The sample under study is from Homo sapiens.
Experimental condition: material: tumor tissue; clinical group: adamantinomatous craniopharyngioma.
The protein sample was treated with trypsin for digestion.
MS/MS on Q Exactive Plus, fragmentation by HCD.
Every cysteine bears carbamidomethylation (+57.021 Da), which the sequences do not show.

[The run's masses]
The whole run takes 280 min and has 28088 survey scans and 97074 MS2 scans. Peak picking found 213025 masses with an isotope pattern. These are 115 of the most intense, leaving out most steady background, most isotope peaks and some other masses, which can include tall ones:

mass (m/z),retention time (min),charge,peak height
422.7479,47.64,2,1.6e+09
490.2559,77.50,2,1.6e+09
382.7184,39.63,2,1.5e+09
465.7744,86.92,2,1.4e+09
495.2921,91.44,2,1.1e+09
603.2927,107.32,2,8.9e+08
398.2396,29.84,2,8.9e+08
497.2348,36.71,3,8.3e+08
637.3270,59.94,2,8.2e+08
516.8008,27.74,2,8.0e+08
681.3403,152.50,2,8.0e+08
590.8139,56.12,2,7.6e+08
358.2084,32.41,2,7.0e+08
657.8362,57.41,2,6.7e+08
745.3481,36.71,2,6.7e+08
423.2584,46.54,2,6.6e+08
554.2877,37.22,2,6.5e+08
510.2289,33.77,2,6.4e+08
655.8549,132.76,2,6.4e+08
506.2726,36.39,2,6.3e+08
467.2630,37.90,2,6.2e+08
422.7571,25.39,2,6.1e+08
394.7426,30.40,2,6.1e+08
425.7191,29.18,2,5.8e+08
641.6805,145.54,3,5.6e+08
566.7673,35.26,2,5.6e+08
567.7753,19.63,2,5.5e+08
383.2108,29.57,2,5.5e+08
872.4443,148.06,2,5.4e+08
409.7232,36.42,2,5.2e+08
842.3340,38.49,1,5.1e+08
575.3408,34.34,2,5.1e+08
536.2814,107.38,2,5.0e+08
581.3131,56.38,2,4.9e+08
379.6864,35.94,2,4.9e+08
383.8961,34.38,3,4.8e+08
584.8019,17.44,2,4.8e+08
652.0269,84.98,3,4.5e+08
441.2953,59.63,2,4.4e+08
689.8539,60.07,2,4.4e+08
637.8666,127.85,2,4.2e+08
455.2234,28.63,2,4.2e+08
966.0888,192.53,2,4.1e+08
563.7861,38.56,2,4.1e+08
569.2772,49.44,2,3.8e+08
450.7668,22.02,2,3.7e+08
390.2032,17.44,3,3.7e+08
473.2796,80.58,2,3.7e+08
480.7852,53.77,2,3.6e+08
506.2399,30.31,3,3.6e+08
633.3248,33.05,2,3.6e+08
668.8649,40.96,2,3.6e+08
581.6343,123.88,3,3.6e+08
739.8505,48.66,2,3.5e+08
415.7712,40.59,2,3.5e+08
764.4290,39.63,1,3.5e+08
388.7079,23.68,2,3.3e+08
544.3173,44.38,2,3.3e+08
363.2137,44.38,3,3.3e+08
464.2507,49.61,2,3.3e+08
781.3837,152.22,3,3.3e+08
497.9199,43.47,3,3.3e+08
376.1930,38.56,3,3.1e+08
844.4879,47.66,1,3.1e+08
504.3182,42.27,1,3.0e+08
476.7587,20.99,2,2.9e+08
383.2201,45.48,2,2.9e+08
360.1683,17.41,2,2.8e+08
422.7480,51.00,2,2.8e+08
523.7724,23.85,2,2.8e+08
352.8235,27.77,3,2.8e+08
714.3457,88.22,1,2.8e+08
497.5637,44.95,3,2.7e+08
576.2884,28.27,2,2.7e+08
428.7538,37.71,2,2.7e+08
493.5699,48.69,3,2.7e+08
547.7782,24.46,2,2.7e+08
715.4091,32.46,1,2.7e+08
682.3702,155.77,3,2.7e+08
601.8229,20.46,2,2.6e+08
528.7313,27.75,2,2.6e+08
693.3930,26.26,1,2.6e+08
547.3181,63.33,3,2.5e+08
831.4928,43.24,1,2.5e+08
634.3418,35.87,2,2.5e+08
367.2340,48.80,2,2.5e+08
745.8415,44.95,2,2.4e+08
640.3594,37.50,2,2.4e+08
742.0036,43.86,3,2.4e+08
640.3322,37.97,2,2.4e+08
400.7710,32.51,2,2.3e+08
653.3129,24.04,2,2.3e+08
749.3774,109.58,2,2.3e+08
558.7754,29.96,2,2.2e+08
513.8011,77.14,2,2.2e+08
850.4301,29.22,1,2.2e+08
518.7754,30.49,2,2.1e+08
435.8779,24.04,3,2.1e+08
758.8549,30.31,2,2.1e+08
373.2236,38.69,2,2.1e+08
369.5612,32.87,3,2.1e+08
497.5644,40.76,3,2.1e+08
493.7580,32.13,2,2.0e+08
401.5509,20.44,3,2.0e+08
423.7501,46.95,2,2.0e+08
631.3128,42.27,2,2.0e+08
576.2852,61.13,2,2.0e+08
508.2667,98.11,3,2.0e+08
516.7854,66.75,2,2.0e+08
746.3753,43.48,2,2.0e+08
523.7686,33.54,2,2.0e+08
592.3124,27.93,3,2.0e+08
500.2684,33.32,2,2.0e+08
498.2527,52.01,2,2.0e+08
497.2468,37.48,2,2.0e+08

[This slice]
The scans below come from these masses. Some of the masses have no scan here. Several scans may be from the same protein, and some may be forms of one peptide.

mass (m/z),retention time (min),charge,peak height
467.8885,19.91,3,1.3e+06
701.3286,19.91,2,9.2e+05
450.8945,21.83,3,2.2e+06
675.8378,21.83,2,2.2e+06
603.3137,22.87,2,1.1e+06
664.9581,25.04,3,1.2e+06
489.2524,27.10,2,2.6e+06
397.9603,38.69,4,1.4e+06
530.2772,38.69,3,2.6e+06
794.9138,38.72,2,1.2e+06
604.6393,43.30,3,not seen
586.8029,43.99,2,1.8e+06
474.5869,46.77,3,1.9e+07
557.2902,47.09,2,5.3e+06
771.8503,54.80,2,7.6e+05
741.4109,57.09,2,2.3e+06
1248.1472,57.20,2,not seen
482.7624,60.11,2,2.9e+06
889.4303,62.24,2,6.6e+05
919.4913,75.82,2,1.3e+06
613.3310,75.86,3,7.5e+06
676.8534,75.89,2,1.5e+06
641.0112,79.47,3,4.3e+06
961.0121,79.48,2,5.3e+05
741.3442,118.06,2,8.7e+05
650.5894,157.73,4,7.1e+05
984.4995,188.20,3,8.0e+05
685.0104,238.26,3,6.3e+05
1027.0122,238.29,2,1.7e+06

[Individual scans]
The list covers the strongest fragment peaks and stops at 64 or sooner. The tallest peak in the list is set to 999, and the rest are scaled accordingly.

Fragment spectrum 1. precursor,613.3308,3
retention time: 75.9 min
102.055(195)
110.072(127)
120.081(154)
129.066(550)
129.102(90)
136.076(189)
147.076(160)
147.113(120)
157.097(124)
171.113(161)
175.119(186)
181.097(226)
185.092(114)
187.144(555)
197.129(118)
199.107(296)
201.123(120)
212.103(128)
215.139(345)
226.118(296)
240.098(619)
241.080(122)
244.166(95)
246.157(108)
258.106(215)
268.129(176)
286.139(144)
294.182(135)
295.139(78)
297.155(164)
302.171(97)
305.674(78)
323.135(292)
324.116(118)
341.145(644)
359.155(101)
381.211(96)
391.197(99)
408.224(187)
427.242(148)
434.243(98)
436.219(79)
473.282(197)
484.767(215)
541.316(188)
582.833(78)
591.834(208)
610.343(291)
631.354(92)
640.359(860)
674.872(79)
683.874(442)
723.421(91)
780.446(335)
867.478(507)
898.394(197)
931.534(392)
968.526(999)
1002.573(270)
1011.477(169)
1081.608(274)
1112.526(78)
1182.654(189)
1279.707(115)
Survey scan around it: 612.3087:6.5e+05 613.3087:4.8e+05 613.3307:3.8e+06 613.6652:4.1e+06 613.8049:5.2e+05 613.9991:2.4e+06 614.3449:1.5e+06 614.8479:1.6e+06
Assignments: 175.119 y1 +R | 246.157 y2 +A | 473.282 y4 +NI | 610.343 y5 +H | 305.674 y5^2 | 723.421 y6 +L | 780.446 y7 +G | 867.478 y8 +S | 434.243 y8^2 | 968.526 y9 +T | 484.767 y9^2 | 1081.608 y10 +I | 1182.654 y11 +T | 591.834 y11^2 | 1279.707 y12 +P | 640.359 y12^2 | 683.874 y13^2 +S | 258.106 b2 +EQ | 359.155 b3 +T | 582.833 y11-H2O^2 | 631.354 y12-H2O^2 | 674.872 y13-H2O^2 | 240.098 b2-H2O | 241.080 b2-NH3 | 341.145 b3-H2O | 102.055 a1 | 157.097 int. SP-CO | 171.113 int. GL | 181.097 int. PT-H2O | 185.092 int. SP | 187.144 int. TL-CO | 197.129 int. TL-H2O | 199.107 int. PT | 201.123 int. LS | 215.139 int. TL | 268.129 int. SPT-H2O | 286.139 int. SPT | 302.171 int. TLS | 110.072 imm. H
Proposed peptide: EQTLSPTITSGLHNIAR (confidence 99%)

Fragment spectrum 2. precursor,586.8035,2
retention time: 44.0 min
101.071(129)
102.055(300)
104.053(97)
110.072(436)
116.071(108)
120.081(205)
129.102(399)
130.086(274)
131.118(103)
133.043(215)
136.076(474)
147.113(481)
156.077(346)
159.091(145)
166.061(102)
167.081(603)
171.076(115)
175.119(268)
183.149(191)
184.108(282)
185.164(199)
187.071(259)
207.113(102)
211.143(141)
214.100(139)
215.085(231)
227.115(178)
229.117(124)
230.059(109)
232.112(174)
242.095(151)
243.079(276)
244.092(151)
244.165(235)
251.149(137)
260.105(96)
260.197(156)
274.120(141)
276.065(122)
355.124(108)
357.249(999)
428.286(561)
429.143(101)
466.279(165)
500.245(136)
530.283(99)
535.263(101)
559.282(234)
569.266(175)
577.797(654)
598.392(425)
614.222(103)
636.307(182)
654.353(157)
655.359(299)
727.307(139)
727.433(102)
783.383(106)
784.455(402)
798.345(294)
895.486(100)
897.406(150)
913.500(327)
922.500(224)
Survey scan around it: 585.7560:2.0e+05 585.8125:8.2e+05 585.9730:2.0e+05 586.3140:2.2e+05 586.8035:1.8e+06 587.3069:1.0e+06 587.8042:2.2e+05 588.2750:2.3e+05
Assignments: 147.113 y1 +K | 260.197 y2 +I | 357.249 y3 +P | 428.286 y4 +A | 598.392 y6 +GI | 727.433 y7 +E | 784.455 y8 +G | 913.500 y9 +E | 260.105 b2 +QM | 129.102 y1-H2O | 130.086 y1-NH3 | 895.486 y9-H2O | 242.095 b2-H2O | 243.079 b2-NH3 | 429.143 b4-NH3 | 614.222 b6-H2O | 727.307 b7-H2O | 798.345 b8-H2O | 101.071 a1 | 232.112 a2 | 577.797 precursor-H2O^2 | 183.149 int. PI-CO | 187.071 int. EG | 211.143 int. PI | 244.092 int. GEG | 102.055 imm. E | 104.053 imm. M
Proposed peptide: QMEGEGIAPIK (confidence 99%)

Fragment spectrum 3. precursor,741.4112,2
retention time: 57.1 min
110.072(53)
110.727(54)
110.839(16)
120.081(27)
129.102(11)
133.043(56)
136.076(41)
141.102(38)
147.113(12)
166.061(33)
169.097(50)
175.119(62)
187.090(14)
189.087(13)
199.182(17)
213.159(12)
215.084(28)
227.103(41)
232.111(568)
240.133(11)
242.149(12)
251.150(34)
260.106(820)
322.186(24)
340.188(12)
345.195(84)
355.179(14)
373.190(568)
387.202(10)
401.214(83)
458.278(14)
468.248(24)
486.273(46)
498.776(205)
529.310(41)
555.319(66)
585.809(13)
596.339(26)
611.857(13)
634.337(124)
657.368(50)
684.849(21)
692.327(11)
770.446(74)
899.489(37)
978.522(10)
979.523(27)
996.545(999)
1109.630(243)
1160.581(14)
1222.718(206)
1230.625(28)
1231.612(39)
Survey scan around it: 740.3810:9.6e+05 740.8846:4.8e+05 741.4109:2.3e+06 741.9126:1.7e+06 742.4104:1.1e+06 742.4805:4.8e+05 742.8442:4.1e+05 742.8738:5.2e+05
Assignments: 175.119 y1 +R | 401.214 y3 +PE | 529.310 y4 +K | 657.368 y5 +Q | 770.446 y6 +I | 899.489 y7 +E | 996.545 y8 +P | 498.776 y8^2 | 1109.630 y9 +L | 555.319 y9^2 | 1222.718 y10 +I | 611.857 y10^2 | 260.106 b2 +CV | 373.190 b3 +I | 486.273 b4 +L | 979.523 y8-NH3 | 355.179 b3-H2O | 133.043 a1 | 232.111 a2 | 345.195 a3 | 458.278 a4 | 213.159 int. VI | 227.103 int. PE | 242.149 int. IQ | 340.188 int. LPE | 468.248 int. PEIQ | 596.339 int. PEIQK
Proposed peptide: CVILPEIQKPER (confidence 99%)

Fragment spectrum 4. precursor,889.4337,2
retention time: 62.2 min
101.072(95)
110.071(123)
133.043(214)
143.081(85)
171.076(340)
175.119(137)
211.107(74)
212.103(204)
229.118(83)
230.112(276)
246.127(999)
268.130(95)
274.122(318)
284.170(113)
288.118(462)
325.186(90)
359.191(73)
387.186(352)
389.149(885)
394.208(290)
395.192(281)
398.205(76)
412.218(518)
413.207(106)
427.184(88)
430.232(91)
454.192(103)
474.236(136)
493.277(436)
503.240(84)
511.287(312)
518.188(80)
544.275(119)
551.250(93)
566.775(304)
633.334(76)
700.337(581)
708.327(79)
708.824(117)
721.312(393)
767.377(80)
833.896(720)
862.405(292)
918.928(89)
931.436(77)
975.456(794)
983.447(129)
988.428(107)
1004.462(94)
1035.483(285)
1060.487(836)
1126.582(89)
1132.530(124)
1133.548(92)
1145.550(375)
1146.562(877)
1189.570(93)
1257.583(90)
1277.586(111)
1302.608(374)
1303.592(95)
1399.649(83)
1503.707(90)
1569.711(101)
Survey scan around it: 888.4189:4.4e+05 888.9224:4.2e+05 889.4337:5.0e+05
Assignments: 175.119 y1 +R | 633.334 y5 | 1145.550 b12 | 171.076 b2-H2O | 133.043 imm. C(cam)
Proposed peptide: STAGTPRSGCGLTRSNR (confidence 25%); SEAVIAQFYHSPADNK at M+1 (confidence 10%); another sequence or form (confidence 65%)
Different peptides fit this precursor.

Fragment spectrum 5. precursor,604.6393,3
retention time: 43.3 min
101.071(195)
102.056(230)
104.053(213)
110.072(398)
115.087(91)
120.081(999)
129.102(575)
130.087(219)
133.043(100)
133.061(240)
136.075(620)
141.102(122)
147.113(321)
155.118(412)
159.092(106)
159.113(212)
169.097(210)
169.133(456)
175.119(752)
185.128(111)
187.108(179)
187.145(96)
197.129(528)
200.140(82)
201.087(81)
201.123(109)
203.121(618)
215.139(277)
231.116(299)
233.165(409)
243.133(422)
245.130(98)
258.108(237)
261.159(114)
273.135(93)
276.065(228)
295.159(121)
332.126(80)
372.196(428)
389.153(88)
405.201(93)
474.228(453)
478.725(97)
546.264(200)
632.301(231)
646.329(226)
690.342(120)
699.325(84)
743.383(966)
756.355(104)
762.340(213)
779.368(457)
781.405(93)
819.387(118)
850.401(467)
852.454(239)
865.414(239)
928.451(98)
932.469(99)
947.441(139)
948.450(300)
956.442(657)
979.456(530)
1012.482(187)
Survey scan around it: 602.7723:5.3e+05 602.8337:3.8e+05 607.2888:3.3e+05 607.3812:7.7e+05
Assignments: 175.119 y1 +R | 295.159 y5^2 | 646.329 y6 +G | 743.383 y7 +P | 372.196 y7^2 | 756.355 b8 | 956.442 b10 +AE | 478.725 b10^2 | 405.201 b9-H2O^2 | 928.451 a10 | 102.056 imm. E | 120.081 imm. F
Proposed peptide: GRP(ox)GTP(ox)GTAEIPGPP(ox)GFR (confidence 35%); another sequence or form (confidence 65%)

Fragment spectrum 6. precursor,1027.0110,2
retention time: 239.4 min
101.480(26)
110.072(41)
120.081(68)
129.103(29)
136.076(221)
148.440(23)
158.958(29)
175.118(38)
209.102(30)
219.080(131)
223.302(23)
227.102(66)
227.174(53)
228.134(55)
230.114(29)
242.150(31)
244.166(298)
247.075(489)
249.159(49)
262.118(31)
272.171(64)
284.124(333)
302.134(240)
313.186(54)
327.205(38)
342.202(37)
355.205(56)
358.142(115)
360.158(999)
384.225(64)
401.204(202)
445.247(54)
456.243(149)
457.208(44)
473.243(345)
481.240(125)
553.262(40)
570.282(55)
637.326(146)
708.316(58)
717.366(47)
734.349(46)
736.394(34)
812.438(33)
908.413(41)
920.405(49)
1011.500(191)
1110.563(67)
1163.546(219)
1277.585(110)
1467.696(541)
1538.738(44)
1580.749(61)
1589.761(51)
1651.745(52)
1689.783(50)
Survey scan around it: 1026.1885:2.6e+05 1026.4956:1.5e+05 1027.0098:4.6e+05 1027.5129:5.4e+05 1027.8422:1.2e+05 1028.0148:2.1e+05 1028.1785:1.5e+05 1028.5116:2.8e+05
Assignments: 481.240 y4 | 637.326 y6 +GV | 736.394 y7 +V | 1011.500 y10 +GSM | 1110.563 y11 +V | 1467.696 y14 +PEM | 734.349 y14^2 | 247.075 b2 +DM | 360.158 b3 +I | 473.243 b4 +I | 129.103 y1-H2O | 219.080 a2 | 445.247 a4 | 227.102 int. PE | 227.174 int. II | 358.142 int. PEM | 457.208 int. PEMV | 136.076 imm. Y
Proposed peptide: DMIILPEMVGSMVGVYNGK (confidence 99%)

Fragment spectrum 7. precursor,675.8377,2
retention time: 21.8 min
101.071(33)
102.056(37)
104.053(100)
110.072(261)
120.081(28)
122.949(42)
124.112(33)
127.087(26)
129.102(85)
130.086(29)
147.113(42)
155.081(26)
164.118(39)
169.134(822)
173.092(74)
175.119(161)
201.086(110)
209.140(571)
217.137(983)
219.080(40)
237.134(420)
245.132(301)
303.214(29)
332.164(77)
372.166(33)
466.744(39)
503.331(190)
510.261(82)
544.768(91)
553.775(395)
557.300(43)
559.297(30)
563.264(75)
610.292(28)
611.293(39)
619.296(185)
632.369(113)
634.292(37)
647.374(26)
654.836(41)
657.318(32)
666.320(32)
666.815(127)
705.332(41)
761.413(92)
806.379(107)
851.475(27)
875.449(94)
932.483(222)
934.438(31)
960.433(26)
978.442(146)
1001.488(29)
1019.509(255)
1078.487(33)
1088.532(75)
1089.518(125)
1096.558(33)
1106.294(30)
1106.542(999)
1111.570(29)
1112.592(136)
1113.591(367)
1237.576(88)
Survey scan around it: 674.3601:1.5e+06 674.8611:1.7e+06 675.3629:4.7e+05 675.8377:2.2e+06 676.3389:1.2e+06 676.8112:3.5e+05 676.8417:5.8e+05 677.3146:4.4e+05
Assignments: 147.113 y1 +K | 303.214 y2 +R | 503.331 y4 +SL | 632.369 y5 +E | 761.413 y6 +E | 875.449 y7 +N | 932.483 y8 +G | 466.744 y8^2 | 1019.509 y9 +S | 510.261 y9^2 | 1106.542 y10 +S | 553.775 y10^2 | 1237.576 y11 +M | 619.296 y11^2 | 245.132 b2 +LM | 332.164 b3 +S | 129.102 y1-H2O | 130.086 y1-NH3 | 1088.532 y10-H2O | 1089.518 y10-NH3 | 544.768 y10-H2O^2 | 610.292 y11-H2O^2 | 217.137 a2 | 219.080 int. MS | 102.056 imm. E | 104.053 imm. M
Proposed peptide: LMSSGNEESLRK (confidence 99%)

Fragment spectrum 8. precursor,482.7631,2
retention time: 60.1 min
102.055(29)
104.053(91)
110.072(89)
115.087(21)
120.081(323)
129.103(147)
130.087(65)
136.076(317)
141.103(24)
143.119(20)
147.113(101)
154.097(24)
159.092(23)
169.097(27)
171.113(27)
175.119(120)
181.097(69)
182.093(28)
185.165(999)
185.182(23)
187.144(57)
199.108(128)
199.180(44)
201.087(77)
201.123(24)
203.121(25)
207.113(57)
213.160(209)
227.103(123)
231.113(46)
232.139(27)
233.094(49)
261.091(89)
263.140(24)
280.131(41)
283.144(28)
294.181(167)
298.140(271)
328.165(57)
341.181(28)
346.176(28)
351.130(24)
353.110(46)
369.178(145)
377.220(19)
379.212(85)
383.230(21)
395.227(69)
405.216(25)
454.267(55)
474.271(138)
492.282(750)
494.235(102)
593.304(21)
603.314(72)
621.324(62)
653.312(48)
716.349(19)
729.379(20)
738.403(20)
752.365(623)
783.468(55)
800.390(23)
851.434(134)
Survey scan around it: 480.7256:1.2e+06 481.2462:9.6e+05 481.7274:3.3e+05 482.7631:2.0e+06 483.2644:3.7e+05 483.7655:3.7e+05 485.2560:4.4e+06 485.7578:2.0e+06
Assignments: 147.113 y1 +K | 294.181 y2 +F | 395.227 y3 +T | 492.282 y4 +P | 621.324 y5 +E | 752.365 y6 +M | 851.434 y7 +V | 213.160 b2 +LV | 129.103 y1-H2O | 130.087 y1-NH3 | 377.220 y3-H2O | 474.271 y4-H2O | 603.314 y5-H2O | 185.165 a2 | 171.113 int. PT-CO | 181.097 int. PT-H2O | 199.108 int. PT | 227.103 int. EP | 233.094 int. ME-CO | 261.091 int. ME | 328.165 int. PTF-H2O | 346.176 int. PTF | 102.055 imm. E | 104.053 imm. M | 120.081 imm. F
Proposed peptide: LVMEPTFK (confidence 99%)

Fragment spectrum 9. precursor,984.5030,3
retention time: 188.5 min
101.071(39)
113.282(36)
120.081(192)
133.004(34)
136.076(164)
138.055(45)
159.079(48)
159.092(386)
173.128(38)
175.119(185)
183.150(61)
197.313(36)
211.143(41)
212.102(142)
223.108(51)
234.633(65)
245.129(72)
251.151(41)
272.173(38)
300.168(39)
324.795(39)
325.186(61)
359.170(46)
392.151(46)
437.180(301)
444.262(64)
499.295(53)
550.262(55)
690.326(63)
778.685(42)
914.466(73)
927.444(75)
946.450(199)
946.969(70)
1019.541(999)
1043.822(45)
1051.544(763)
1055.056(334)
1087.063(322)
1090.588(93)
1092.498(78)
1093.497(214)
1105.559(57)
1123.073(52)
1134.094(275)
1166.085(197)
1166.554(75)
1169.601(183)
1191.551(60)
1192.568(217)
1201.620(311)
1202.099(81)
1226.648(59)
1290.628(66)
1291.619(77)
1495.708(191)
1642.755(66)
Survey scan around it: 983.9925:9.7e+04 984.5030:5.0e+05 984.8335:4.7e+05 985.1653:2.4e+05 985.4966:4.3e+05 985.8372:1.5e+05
Assignments: -
Proposed peptide: no reliable match

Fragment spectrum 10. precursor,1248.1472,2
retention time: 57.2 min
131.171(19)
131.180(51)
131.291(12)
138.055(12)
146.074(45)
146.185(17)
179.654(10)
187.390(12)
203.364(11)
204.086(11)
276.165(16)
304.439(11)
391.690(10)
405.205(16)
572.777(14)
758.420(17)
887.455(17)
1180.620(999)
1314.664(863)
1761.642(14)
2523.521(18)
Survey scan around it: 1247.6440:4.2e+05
Assignments: -
Proposed peptide: not identified

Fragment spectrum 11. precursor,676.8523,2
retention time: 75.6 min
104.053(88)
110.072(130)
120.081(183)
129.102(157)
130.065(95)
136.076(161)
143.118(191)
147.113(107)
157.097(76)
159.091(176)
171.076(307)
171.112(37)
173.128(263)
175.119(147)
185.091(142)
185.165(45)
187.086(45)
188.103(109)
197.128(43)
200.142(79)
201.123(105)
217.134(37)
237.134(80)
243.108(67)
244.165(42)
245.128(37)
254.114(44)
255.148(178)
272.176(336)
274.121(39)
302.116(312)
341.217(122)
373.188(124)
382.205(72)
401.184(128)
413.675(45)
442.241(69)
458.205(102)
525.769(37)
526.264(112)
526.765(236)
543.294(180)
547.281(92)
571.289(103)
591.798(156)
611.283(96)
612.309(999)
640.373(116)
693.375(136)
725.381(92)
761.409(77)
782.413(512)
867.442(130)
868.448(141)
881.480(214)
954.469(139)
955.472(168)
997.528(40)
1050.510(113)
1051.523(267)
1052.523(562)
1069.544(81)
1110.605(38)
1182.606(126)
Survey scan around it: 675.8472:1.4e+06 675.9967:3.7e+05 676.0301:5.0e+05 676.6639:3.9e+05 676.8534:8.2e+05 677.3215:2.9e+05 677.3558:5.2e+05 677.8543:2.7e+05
Assignments: 175.119 y1 +R | 442.241 y4 +PP(ox)G | 612.309 y6 +P(ox)G | 782.413 y8 +GL | 881.480 y9 +V | 1069.544 y11 +GM | 591.798 y12^2 +P(ox) | 171.112 b2 +GI | 571.289 b6 | 1052.523 y11-NH3 | 526.765 y11-NH3^2 | 143.118 a2 | 543.294 a6 | 302.116 int. P(ox)GM | 401.184 int. P(ox)GMV | 458.205 int. P(ox)GMVG | 104.053 imm. M
Proposed peptide: GIP(ox)GMVGLP(ox)GPP(ox)GR (confidence 70%); another sequence or form (confidence 30%)

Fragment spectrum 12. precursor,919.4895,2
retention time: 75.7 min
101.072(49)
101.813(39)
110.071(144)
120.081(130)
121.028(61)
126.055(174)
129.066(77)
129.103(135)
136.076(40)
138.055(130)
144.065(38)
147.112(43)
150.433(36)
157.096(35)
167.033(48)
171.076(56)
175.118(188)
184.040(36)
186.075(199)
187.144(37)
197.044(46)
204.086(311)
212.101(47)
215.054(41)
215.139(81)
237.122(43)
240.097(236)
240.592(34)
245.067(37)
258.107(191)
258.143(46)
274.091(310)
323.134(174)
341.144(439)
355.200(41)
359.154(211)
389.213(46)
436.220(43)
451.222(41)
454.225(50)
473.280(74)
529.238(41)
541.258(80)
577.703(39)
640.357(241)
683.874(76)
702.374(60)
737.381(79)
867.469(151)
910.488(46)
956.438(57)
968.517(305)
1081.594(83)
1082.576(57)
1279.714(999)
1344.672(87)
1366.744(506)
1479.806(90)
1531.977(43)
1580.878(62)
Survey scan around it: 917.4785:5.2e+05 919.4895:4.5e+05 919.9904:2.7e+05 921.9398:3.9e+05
The same neutral mass as scan 1, in a different charge state and at about the same time. Shared peaks include scan 1's y1, y4, y8, y9, y10, y12, y12^2 and y13^2.
Assignments: 175.118 y1 +R | 473.280 y4 +NIA | 867.469 y8 | 968.517 y9 +T | 1081.594 y10 +I | 1279.714 y12 +PT | 640.357 y12^2 | 1366.744 y13 +S | 683.874 y13^2 | 1479.806 y14 +L | 1580.878 y15 +T | 258.107 b2 +EQ | 359.154 b3 +T | 240.097 b2-H2O | 341.144 b3-H2O | 454.225 b4-H2O | 541.258 b5-H2O | 910.488 precursor-H2O^2 | 187.144 int. TL-CO | 215.139 int. TL | 258.143 int. SGL | 101.072 imm. Q | 110.071 imm. H
Proposed peptide: EQTLSPTITSGLHNIAR (confidence 99%)

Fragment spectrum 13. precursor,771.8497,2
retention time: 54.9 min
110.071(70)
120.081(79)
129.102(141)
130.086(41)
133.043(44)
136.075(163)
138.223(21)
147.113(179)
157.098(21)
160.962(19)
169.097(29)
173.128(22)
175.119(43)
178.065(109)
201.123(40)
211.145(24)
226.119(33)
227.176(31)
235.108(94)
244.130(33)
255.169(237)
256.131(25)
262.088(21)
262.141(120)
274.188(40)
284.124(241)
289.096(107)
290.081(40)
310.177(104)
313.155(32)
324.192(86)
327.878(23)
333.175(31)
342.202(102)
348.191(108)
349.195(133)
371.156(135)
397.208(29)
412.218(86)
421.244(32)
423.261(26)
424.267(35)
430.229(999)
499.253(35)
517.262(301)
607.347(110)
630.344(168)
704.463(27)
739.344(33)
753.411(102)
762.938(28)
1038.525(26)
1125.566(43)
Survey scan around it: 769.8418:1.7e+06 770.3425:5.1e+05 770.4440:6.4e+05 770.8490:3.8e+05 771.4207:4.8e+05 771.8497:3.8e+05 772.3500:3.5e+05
Assignments: 147.113 y1 +K | 310.177 y2 +Y | 397.208 y3 +S | 607.347 y5 +PL | 1038.525 y9 | 1125.566 y10 +S | 289.096 b2 +CQ | 129.102 y1-H2O | 130.086 y1-NH3 | 133.043 a1 | 136.075 imm. Y
Proposed peptide: CQESGTCIPLSYK (confidence 99%)

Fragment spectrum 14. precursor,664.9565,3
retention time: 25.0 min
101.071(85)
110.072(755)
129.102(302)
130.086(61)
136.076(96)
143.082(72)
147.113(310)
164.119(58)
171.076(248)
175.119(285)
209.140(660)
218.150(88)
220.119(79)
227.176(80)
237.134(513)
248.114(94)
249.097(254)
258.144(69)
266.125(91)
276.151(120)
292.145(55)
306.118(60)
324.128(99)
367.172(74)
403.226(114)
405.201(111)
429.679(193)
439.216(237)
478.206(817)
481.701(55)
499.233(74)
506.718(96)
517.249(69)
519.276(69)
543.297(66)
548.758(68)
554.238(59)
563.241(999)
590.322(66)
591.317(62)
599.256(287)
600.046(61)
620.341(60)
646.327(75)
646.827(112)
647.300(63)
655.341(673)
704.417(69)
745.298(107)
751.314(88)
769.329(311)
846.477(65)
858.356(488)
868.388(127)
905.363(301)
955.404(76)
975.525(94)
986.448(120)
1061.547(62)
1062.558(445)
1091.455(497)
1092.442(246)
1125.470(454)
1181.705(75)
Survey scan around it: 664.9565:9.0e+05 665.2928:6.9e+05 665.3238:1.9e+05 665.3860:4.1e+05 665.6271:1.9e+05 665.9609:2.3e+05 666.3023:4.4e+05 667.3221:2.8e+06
Assignments: 175.119 y1 +R | 745.298 y6 | 858.356 y7 +P(ox) | 429.679 y7^2 | 955.404 y8 +P | 478.206 y8^2 | 506.718 y9^2 +G | 1125.470 y10 +P(ox) | 563.241 y10^2 | 324.128 b3 +EGH | 599.256 b6 +AGF | 769.329 b8 +P(ox)G | 868.388 b9 +V | 554.238 y10-H2O^2 | 306.118 b3-H2O | 751.314 b8-H2O | 143.082 int. P(ox)G-CO | 171.076 int. P(ox)G | 266.125 int. GHA | 110.072 imm. H
Proposed peptide: EGHAGFP(ox)GVP(ox)GPP(ox)GHSCER (confidence 75%); another sequence or form (confidence 25%)

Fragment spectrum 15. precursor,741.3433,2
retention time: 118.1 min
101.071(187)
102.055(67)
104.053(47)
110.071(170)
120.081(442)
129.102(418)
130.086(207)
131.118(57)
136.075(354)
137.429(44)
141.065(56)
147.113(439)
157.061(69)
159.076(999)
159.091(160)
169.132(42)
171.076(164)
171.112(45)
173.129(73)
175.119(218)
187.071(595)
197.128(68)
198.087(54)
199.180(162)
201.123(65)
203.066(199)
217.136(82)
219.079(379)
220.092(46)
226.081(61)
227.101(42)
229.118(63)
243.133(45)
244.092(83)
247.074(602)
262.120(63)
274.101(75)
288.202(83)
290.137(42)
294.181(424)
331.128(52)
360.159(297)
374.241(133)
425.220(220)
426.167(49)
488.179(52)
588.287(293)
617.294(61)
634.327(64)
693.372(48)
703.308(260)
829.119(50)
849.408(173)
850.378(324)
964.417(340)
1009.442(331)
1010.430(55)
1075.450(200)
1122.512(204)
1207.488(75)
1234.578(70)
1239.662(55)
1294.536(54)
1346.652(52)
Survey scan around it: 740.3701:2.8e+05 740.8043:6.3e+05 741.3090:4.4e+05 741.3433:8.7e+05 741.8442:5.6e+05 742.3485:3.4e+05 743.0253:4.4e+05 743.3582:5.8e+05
Assignments: 147.113 y1 +K | 374.241 y3 +NL | 634.327 y5 +ME | 849.408 y7 +TN | 1009.442 y8 +C | 1122.512 y9 +L | 247.074 b2 +DM | 360.159 b3 +L | 129.102 y1-H2O | 130.086 y1-NH3 | 617.294 y5-NH3 | 219.079 a2 | 102.055 imm. E | 104.053 imm. M
Proposed peptide: DMLLCTNMENLK (confidence 99%)

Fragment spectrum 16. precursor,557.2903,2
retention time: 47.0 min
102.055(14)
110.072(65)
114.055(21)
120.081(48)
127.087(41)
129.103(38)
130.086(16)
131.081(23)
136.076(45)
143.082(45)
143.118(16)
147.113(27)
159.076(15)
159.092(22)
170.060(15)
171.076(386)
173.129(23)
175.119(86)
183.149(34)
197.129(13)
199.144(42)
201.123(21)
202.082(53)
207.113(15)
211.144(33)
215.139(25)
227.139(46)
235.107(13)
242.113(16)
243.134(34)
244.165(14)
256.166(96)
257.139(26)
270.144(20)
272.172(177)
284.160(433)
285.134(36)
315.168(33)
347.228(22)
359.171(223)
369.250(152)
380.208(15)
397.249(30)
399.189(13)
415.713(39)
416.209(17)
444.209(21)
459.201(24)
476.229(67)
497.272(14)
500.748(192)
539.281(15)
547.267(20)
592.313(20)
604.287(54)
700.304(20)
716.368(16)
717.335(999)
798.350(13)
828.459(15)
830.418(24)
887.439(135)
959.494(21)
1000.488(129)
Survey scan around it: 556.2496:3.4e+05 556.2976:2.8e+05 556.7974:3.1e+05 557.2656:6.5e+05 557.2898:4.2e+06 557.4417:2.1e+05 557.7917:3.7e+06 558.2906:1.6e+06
Assignments: 175.119 y1 +R | 476.229 y4 +P(ox)GM | 547.267 y5 +A | 604.287 y6 +G | 717.335 y7 +P(ox) | 359.171 y7^2 | 830.418 y8 +L | 415.713 y8^2 | 887.439 y9 +G | 1000.488 y10 +P(ox) | 500.748 y10^2 | 227.139 b2 +IP(ox) | 284.160 b3 +G | 397.249 b4 +L | 459.201 y4-NH3 | 700.304 y7-NH3 | 199.144 a2 | 256.166 a3 | 369.250 a4 | 143.082 int. P(ox)G-CO | 171.076 int. P(ox)G | 242.113 int. P(ox)GA
Proposed peptide: IP(ox)GLP(ox)GAP(ox)GMR (confidence 65%); IP(ox)GLP(ox)GAPGM(ox)R (confidence 10%); another sequence or form (confidence 25%)
Too few site-determining ions to place the modification firmly.

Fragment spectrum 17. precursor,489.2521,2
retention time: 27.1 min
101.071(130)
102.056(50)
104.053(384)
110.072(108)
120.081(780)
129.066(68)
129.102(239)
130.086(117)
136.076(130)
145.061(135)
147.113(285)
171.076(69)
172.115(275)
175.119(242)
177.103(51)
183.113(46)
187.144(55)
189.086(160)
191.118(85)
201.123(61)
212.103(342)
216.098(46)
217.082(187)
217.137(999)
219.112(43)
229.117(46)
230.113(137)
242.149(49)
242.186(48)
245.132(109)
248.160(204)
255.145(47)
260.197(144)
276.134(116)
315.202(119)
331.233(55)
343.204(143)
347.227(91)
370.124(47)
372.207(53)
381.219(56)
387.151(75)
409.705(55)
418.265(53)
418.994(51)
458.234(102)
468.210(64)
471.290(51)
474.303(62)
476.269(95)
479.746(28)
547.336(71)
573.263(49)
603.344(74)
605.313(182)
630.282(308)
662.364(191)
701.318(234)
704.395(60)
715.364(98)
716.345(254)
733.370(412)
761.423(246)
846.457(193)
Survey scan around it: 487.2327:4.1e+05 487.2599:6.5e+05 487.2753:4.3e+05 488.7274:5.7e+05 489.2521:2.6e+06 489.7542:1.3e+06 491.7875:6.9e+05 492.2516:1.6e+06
Assignments: 147.113 y1 +K | 248.160 y2 +T | 347.227 y3 +V | 476.269 y4 +E | 605.313 y5 +E | 733.370 y6 +Q | 846.457 y7 +L | 245.132 b2 +ML | 129.102 y1-H2O | 130.086 y1-NH3 | 715.364 y6-H2O | 716.345 y6-NH3 | 217.137 a2 | 387.151 int. QEE | 101.071 imm. Q | 102.056 imm. E | 104.053 imm. M
Proposed peptide: MLQEEVTK (confidence 99%)

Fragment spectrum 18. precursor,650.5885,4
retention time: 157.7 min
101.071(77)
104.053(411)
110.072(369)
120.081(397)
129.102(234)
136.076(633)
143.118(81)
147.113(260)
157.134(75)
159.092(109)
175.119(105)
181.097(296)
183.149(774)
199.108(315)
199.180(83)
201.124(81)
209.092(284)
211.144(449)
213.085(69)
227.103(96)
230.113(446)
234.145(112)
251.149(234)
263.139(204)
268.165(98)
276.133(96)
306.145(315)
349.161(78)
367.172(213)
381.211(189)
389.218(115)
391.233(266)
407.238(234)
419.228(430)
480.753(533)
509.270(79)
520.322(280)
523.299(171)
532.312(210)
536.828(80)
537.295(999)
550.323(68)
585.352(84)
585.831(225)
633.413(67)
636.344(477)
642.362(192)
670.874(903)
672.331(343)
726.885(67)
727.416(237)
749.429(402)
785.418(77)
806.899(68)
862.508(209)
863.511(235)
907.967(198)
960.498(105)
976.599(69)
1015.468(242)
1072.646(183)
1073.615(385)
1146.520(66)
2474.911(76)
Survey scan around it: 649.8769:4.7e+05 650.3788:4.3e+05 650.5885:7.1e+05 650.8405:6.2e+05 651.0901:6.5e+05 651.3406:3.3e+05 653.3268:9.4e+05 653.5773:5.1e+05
Assignments: 147.113 y1 +K | 234.145 y2 +S | 381.211 y3 +F | 509.270 y4 +Q | 672.331 y5 +Y | 785.418 y6 +I | 1015.468 y8 +DD | 1146.520 y9 +M | 960.498 b9 | 480.753 b9^2 | 537.295 b10^2 +L | 642.362 b12^2 +PL | 670.874 b13^2 +G | 727.416 b14^2 +L | 907.967 b17^2 +MDD | 129.102 y1-H2O | 175.119 b3-H2O^2 | 407.238 b4-NH3 | 183.149 int. LP-CO | 211.144 int. LP | 268.165 int. PLG | 276.133 int. QF | 101.071 imm. Q | 104.053 imm. M | 110.072 imm. H | 120.081 imm. F | 136.076 imm. Y
Proposed peptide: IRPGGVHQDLPLGLMDDIYQFSK (confidence 99%)

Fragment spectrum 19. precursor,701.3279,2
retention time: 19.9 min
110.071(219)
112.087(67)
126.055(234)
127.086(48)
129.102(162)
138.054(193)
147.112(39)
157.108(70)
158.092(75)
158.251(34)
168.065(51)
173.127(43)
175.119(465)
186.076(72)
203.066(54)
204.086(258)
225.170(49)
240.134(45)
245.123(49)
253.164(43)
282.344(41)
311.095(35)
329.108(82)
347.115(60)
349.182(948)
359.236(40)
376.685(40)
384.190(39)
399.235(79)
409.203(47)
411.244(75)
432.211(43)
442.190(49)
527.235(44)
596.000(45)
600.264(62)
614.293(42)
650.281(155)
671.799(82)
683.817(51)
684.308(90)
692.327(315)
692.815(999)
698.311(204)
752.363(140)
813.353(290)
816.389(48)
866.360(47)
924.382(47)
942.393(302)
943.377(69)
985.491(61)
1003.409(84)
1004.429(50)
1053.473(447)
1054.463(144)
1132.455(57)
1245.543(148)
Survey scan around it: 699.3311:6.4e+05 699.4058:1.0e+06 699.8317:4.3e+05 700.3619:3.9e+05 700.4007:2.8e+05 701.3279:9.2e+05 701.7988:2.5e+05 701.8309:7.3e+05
Assignments: 175.119 y1 +R | 349.182 y3 +SS | 650.281 y5 +WD | 866.360 y7 +SE | 1003.409 y8 +H | 1132.455 y9 +E | 1245.543 y10 +L | 399.235 b3 +RLE | 752.363 b6 +HSE | 376.685 b6^2 | 1053.473 b8 +WD | 527.235 b8^2 | 157.108 y1-H2O | 158.092 y1-NH3 | 245.123 y2-NH3 | 253.164 b2-NH3 | 692.327 precursor-H2O^2 | 692.815 precursor-NH3^2 | 203.066 int. DS | 110.071 imm. H | 112.087 imm. R-NH3
Proposed peptide: RLEHSEWDSSR (confidence 99%)

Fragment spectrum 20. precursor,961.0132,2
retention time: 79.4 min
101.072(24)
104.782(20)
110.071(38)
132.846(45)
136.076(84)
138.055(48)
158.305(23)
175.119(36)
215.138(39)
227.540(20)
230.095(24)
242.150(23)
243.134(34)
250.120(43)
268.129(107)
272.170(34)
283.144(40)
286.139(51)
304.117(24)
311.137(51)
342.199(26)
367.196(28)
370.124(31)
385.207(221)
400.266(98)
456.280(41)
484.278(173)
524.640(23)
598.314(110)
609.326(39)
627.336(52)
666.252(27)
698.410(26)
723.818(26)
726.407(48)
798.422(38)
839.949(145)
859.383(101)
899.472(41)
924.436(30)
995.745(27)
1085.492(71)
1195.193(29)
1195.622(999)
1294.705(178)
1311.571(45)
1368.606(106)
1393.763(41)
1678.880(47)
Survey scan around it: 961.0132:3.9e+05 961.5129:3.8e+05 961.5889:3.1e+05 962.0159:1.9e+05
Assignments: 175.119 y1 +R | 272.170 y2 +P | 400.266 y3 +K | 798.422 y6 +PWD | 899.472 y7 +T | 1195.622 y10 +PAQ | 598.314 y10^2 | 1294.705 y11 +V | 1393.763 y12 +V | 1678.880 y15 +PST | 839.949 y15^2 | 243.134 b2 +IE | 627.336 b6 | 726.407 b7 +V | 609.326 b6-H2O | 215.138 a2 | 698.410 a7 | 268.129 int. PST-H2O | 286.139 int. PST | 385.207 int. PSTV | 484.278 int. PSTVV | 101.072 imm. Q
Proposed peptide: IEPSTVVPAQTPWDKPR (confidence 99%)

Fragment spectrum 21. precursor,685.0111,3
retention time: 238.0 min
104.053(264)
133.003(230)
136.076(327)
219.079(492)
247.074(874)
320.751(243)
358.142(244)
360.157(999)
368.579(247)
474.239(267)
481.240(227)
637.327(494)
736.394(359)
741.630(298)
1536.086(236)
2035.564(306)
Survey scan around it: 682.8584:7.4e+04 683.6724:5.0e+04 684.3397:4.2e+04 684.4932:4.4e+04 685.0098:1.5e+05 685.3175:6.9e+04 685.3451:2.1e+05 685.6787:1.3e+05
Same neutral mass as scan 6, at another charge. Shared peaks include that scan's b2, b3, y4, y6 and y7.
Assignments: 481.240 y4 | 637.327 y6 +GV | 736.394 y7 +V | 247.074 b2 +DM | 360.157 b3 +I | 219.079 a2 | 358.142 int. PEM | 104.053 imm. M | 136.076 imm. Y
Proposed peptide: DMIILPEMVGSMVGVYNGK (confidence 90%)

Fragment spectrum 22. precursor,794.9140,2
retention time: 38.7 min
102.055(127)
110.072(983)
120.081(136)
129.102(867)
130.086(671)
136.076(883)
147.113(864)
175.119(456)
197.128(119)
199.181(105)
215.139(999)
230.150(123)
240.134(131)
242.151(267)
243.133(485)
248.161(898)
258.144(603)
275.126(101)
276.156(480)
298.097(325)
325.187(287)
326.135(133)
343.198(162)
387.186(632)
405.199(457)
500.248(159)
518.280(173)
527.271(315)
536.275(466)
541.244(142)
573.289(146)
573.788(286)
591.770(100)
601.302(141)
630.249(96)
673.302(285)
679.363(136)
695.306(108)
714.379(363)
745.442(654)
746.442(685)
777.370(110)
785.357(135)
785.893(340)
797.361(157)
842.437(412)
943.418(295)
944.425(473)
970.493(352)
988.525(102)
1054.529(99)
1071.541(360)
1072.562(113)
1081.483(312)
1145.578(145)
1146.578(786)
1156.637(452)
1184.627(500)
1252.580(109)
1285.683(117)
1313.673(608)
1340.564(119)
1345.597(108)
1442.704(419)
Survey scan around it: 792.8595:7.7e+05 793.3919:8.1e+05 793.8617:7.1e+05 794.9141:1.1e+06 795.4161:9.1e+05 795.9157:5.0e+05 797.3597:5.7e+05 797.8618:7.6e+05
Assignments: 147.113 y1 +K | 276.156 y2 +E | 405.199 y3 +E | 518.280 y4 +I | 988.525 y8 | 500.248 b4 | 601.302 b5 +T | 714.379 b6 +L | 842.437 b7 +Q | 970.493 b8 +Q | 1071.541 b9 +T | 536.275 b9^2 | 1184.627 b10 +I | 1313.673 b11 +E | 1442.704 b12 +E | 129.102 y1-H2O | 130.086 y1-NH3 | 258.144 y2-H2O | 387.186 y3-H2O | 1072.562 y9-NH3 | 1054.529 b9-NH3 | 527.271 b9-H2O^2 | 1156.637 a10 | 1285.683 a11 | 325.187 int. TLQ-H2O | 343.198 int. TLQ | 102.055 imm. E
Proposed peptide: RDVETLQQTIEEK (confidence 99%)

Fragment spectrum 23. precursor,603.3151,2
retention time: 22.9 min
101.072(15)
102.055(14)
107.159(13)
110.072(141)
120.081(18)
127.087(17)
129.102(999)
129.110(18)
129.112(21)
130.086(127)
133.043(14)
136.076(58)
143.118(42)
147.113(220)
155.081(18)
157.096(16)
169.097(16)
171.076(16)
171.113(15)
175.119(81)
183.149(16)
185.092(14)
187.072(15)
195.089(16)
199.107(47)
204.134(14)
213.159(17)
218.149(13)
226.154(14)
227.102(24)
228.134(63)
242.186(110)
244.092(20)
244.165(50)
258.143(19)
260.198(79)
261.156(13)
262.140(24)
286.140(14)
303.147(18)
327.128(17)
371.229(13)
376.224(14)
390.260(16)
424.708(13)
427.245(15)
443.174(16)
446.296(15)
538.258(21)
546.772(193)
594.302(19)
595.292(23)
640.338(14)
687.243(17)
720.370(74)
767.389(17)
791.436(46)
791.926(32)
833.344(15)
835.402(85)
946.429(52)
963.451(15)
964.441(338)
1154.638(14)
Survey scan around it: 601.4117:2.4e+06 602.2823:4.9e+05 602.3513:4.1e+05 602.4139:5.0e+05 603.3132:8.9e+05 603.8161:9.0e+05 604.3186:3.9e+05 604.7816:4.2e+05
Assignments: 147.113 y1 +K | 260.198 y2 +L | 446.296 y4 +SV | 720.370 y6 +NC | 835.402 y7 +D | 964.441 y8 +E | 546.772 y9^2 +K | 242.186 b2 +LK | 371.229 b3 +E | 946.429 b8 | 129.102 y1-H2O | 130.086 y1-NH3 | 538.258 y9-NH3^2 | 102.055 imm. E | 133.043 imm. C(cam)
Proposed peptide: LKEDNCSVLK (confidence 99%)

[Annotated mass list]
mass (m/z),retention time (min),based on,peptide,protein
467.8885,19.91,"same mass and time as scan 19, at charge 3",RLEHSEWDSSR,GOLGB1
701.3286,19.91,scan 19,RLEHSEWDSSR,GOLGB1
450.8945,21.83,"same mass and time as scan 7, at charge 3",LMSSGNEESLRK,CPT2
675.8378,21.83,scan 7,LMSSGNEESLRK,CPT2
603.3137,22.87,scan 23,LKEDNCSVLK,GOLGB1
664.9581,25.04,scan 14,EGHAGFP(ox)GVP(ox)GPP(ox)GHSCER (uncertain),"COL4A4, if the peptide is right"
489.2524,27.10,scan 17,MLQEEVTK,GOLGB1
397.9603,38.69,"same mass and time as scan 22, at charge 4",RDVETLQQTIEEK,GOLGB1
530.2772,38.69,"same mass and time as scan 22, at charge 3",RDVETLQQTIEEK,GOLGB1
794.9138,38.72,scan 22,RDVETLQQTIEEK,GOLGB1
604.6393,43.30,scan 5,GRP(ox)GTP(ox)GTAEIPGPP(ox)GFR (only a guess),"COL4A4, if the peptide is right"
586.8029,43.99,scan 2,QMEGEGIAPIK,GOLGB1
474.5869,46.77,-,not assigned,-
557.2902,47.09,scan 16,IP(ox)GLP(ox)GAP(ox)GMR (uncertain),"COL4A4, if the peptide is right"
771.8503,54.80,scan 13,CQESGTCIPLSYK,SORL1
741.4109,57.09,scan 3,CVILPEIQKPER,SEC61A1
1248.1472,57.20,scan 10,not assigned,-
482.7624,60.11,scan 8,LVMEPTFK,PITRM1
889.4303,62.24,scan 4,STAGTPRSGCGLTRSNR (only a guess),-
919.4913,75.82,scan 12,EQTLSPTITSGLHNIAR,SEC31A
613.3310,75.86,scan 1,EQTLSPTITSGLHNIAR,SEC31A
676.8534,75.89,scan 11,GIP(ox)GMVGLP(ox)GPP(ox)GR (uncertain),"COL4A4, if the peptide is right"
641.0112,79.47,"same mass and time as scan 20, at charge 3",IEPSTVVPAQTPWDKPR,PITRM1
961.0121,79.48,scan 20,IEPSTVVPAQTPWDKPR,PITRM1
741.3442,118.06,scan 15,DMLLCTNMENLK,SEPTIN14
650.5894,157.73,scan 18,IRPGGVHQDLPLGLMDDIYQFSK,NDUFS2
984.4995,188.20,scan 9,not assigned,-
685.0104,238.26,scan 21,DMIILPEMVGSMVGVYNGK,RPS15
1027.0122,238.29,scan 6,DMIILPEMVGSMVGVYNGK,RPS15

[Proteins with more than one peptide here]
- Scans 2, 17, 19, 22 and 23: 5 peptides of Golgin subfamily B member 1 (GOLGB1, Q14789). These scans cover residues 600-610, 887-899, 1886-1893, 2228-2237 and 3180-3190 of its 3259 residues.
- Scans 8 and 20: 2 peptides of Presequence protease, mitochondrial (PITRM1, Q5JRX3). These scans cover residues 291-307 and 842-849 of its 1037 residues.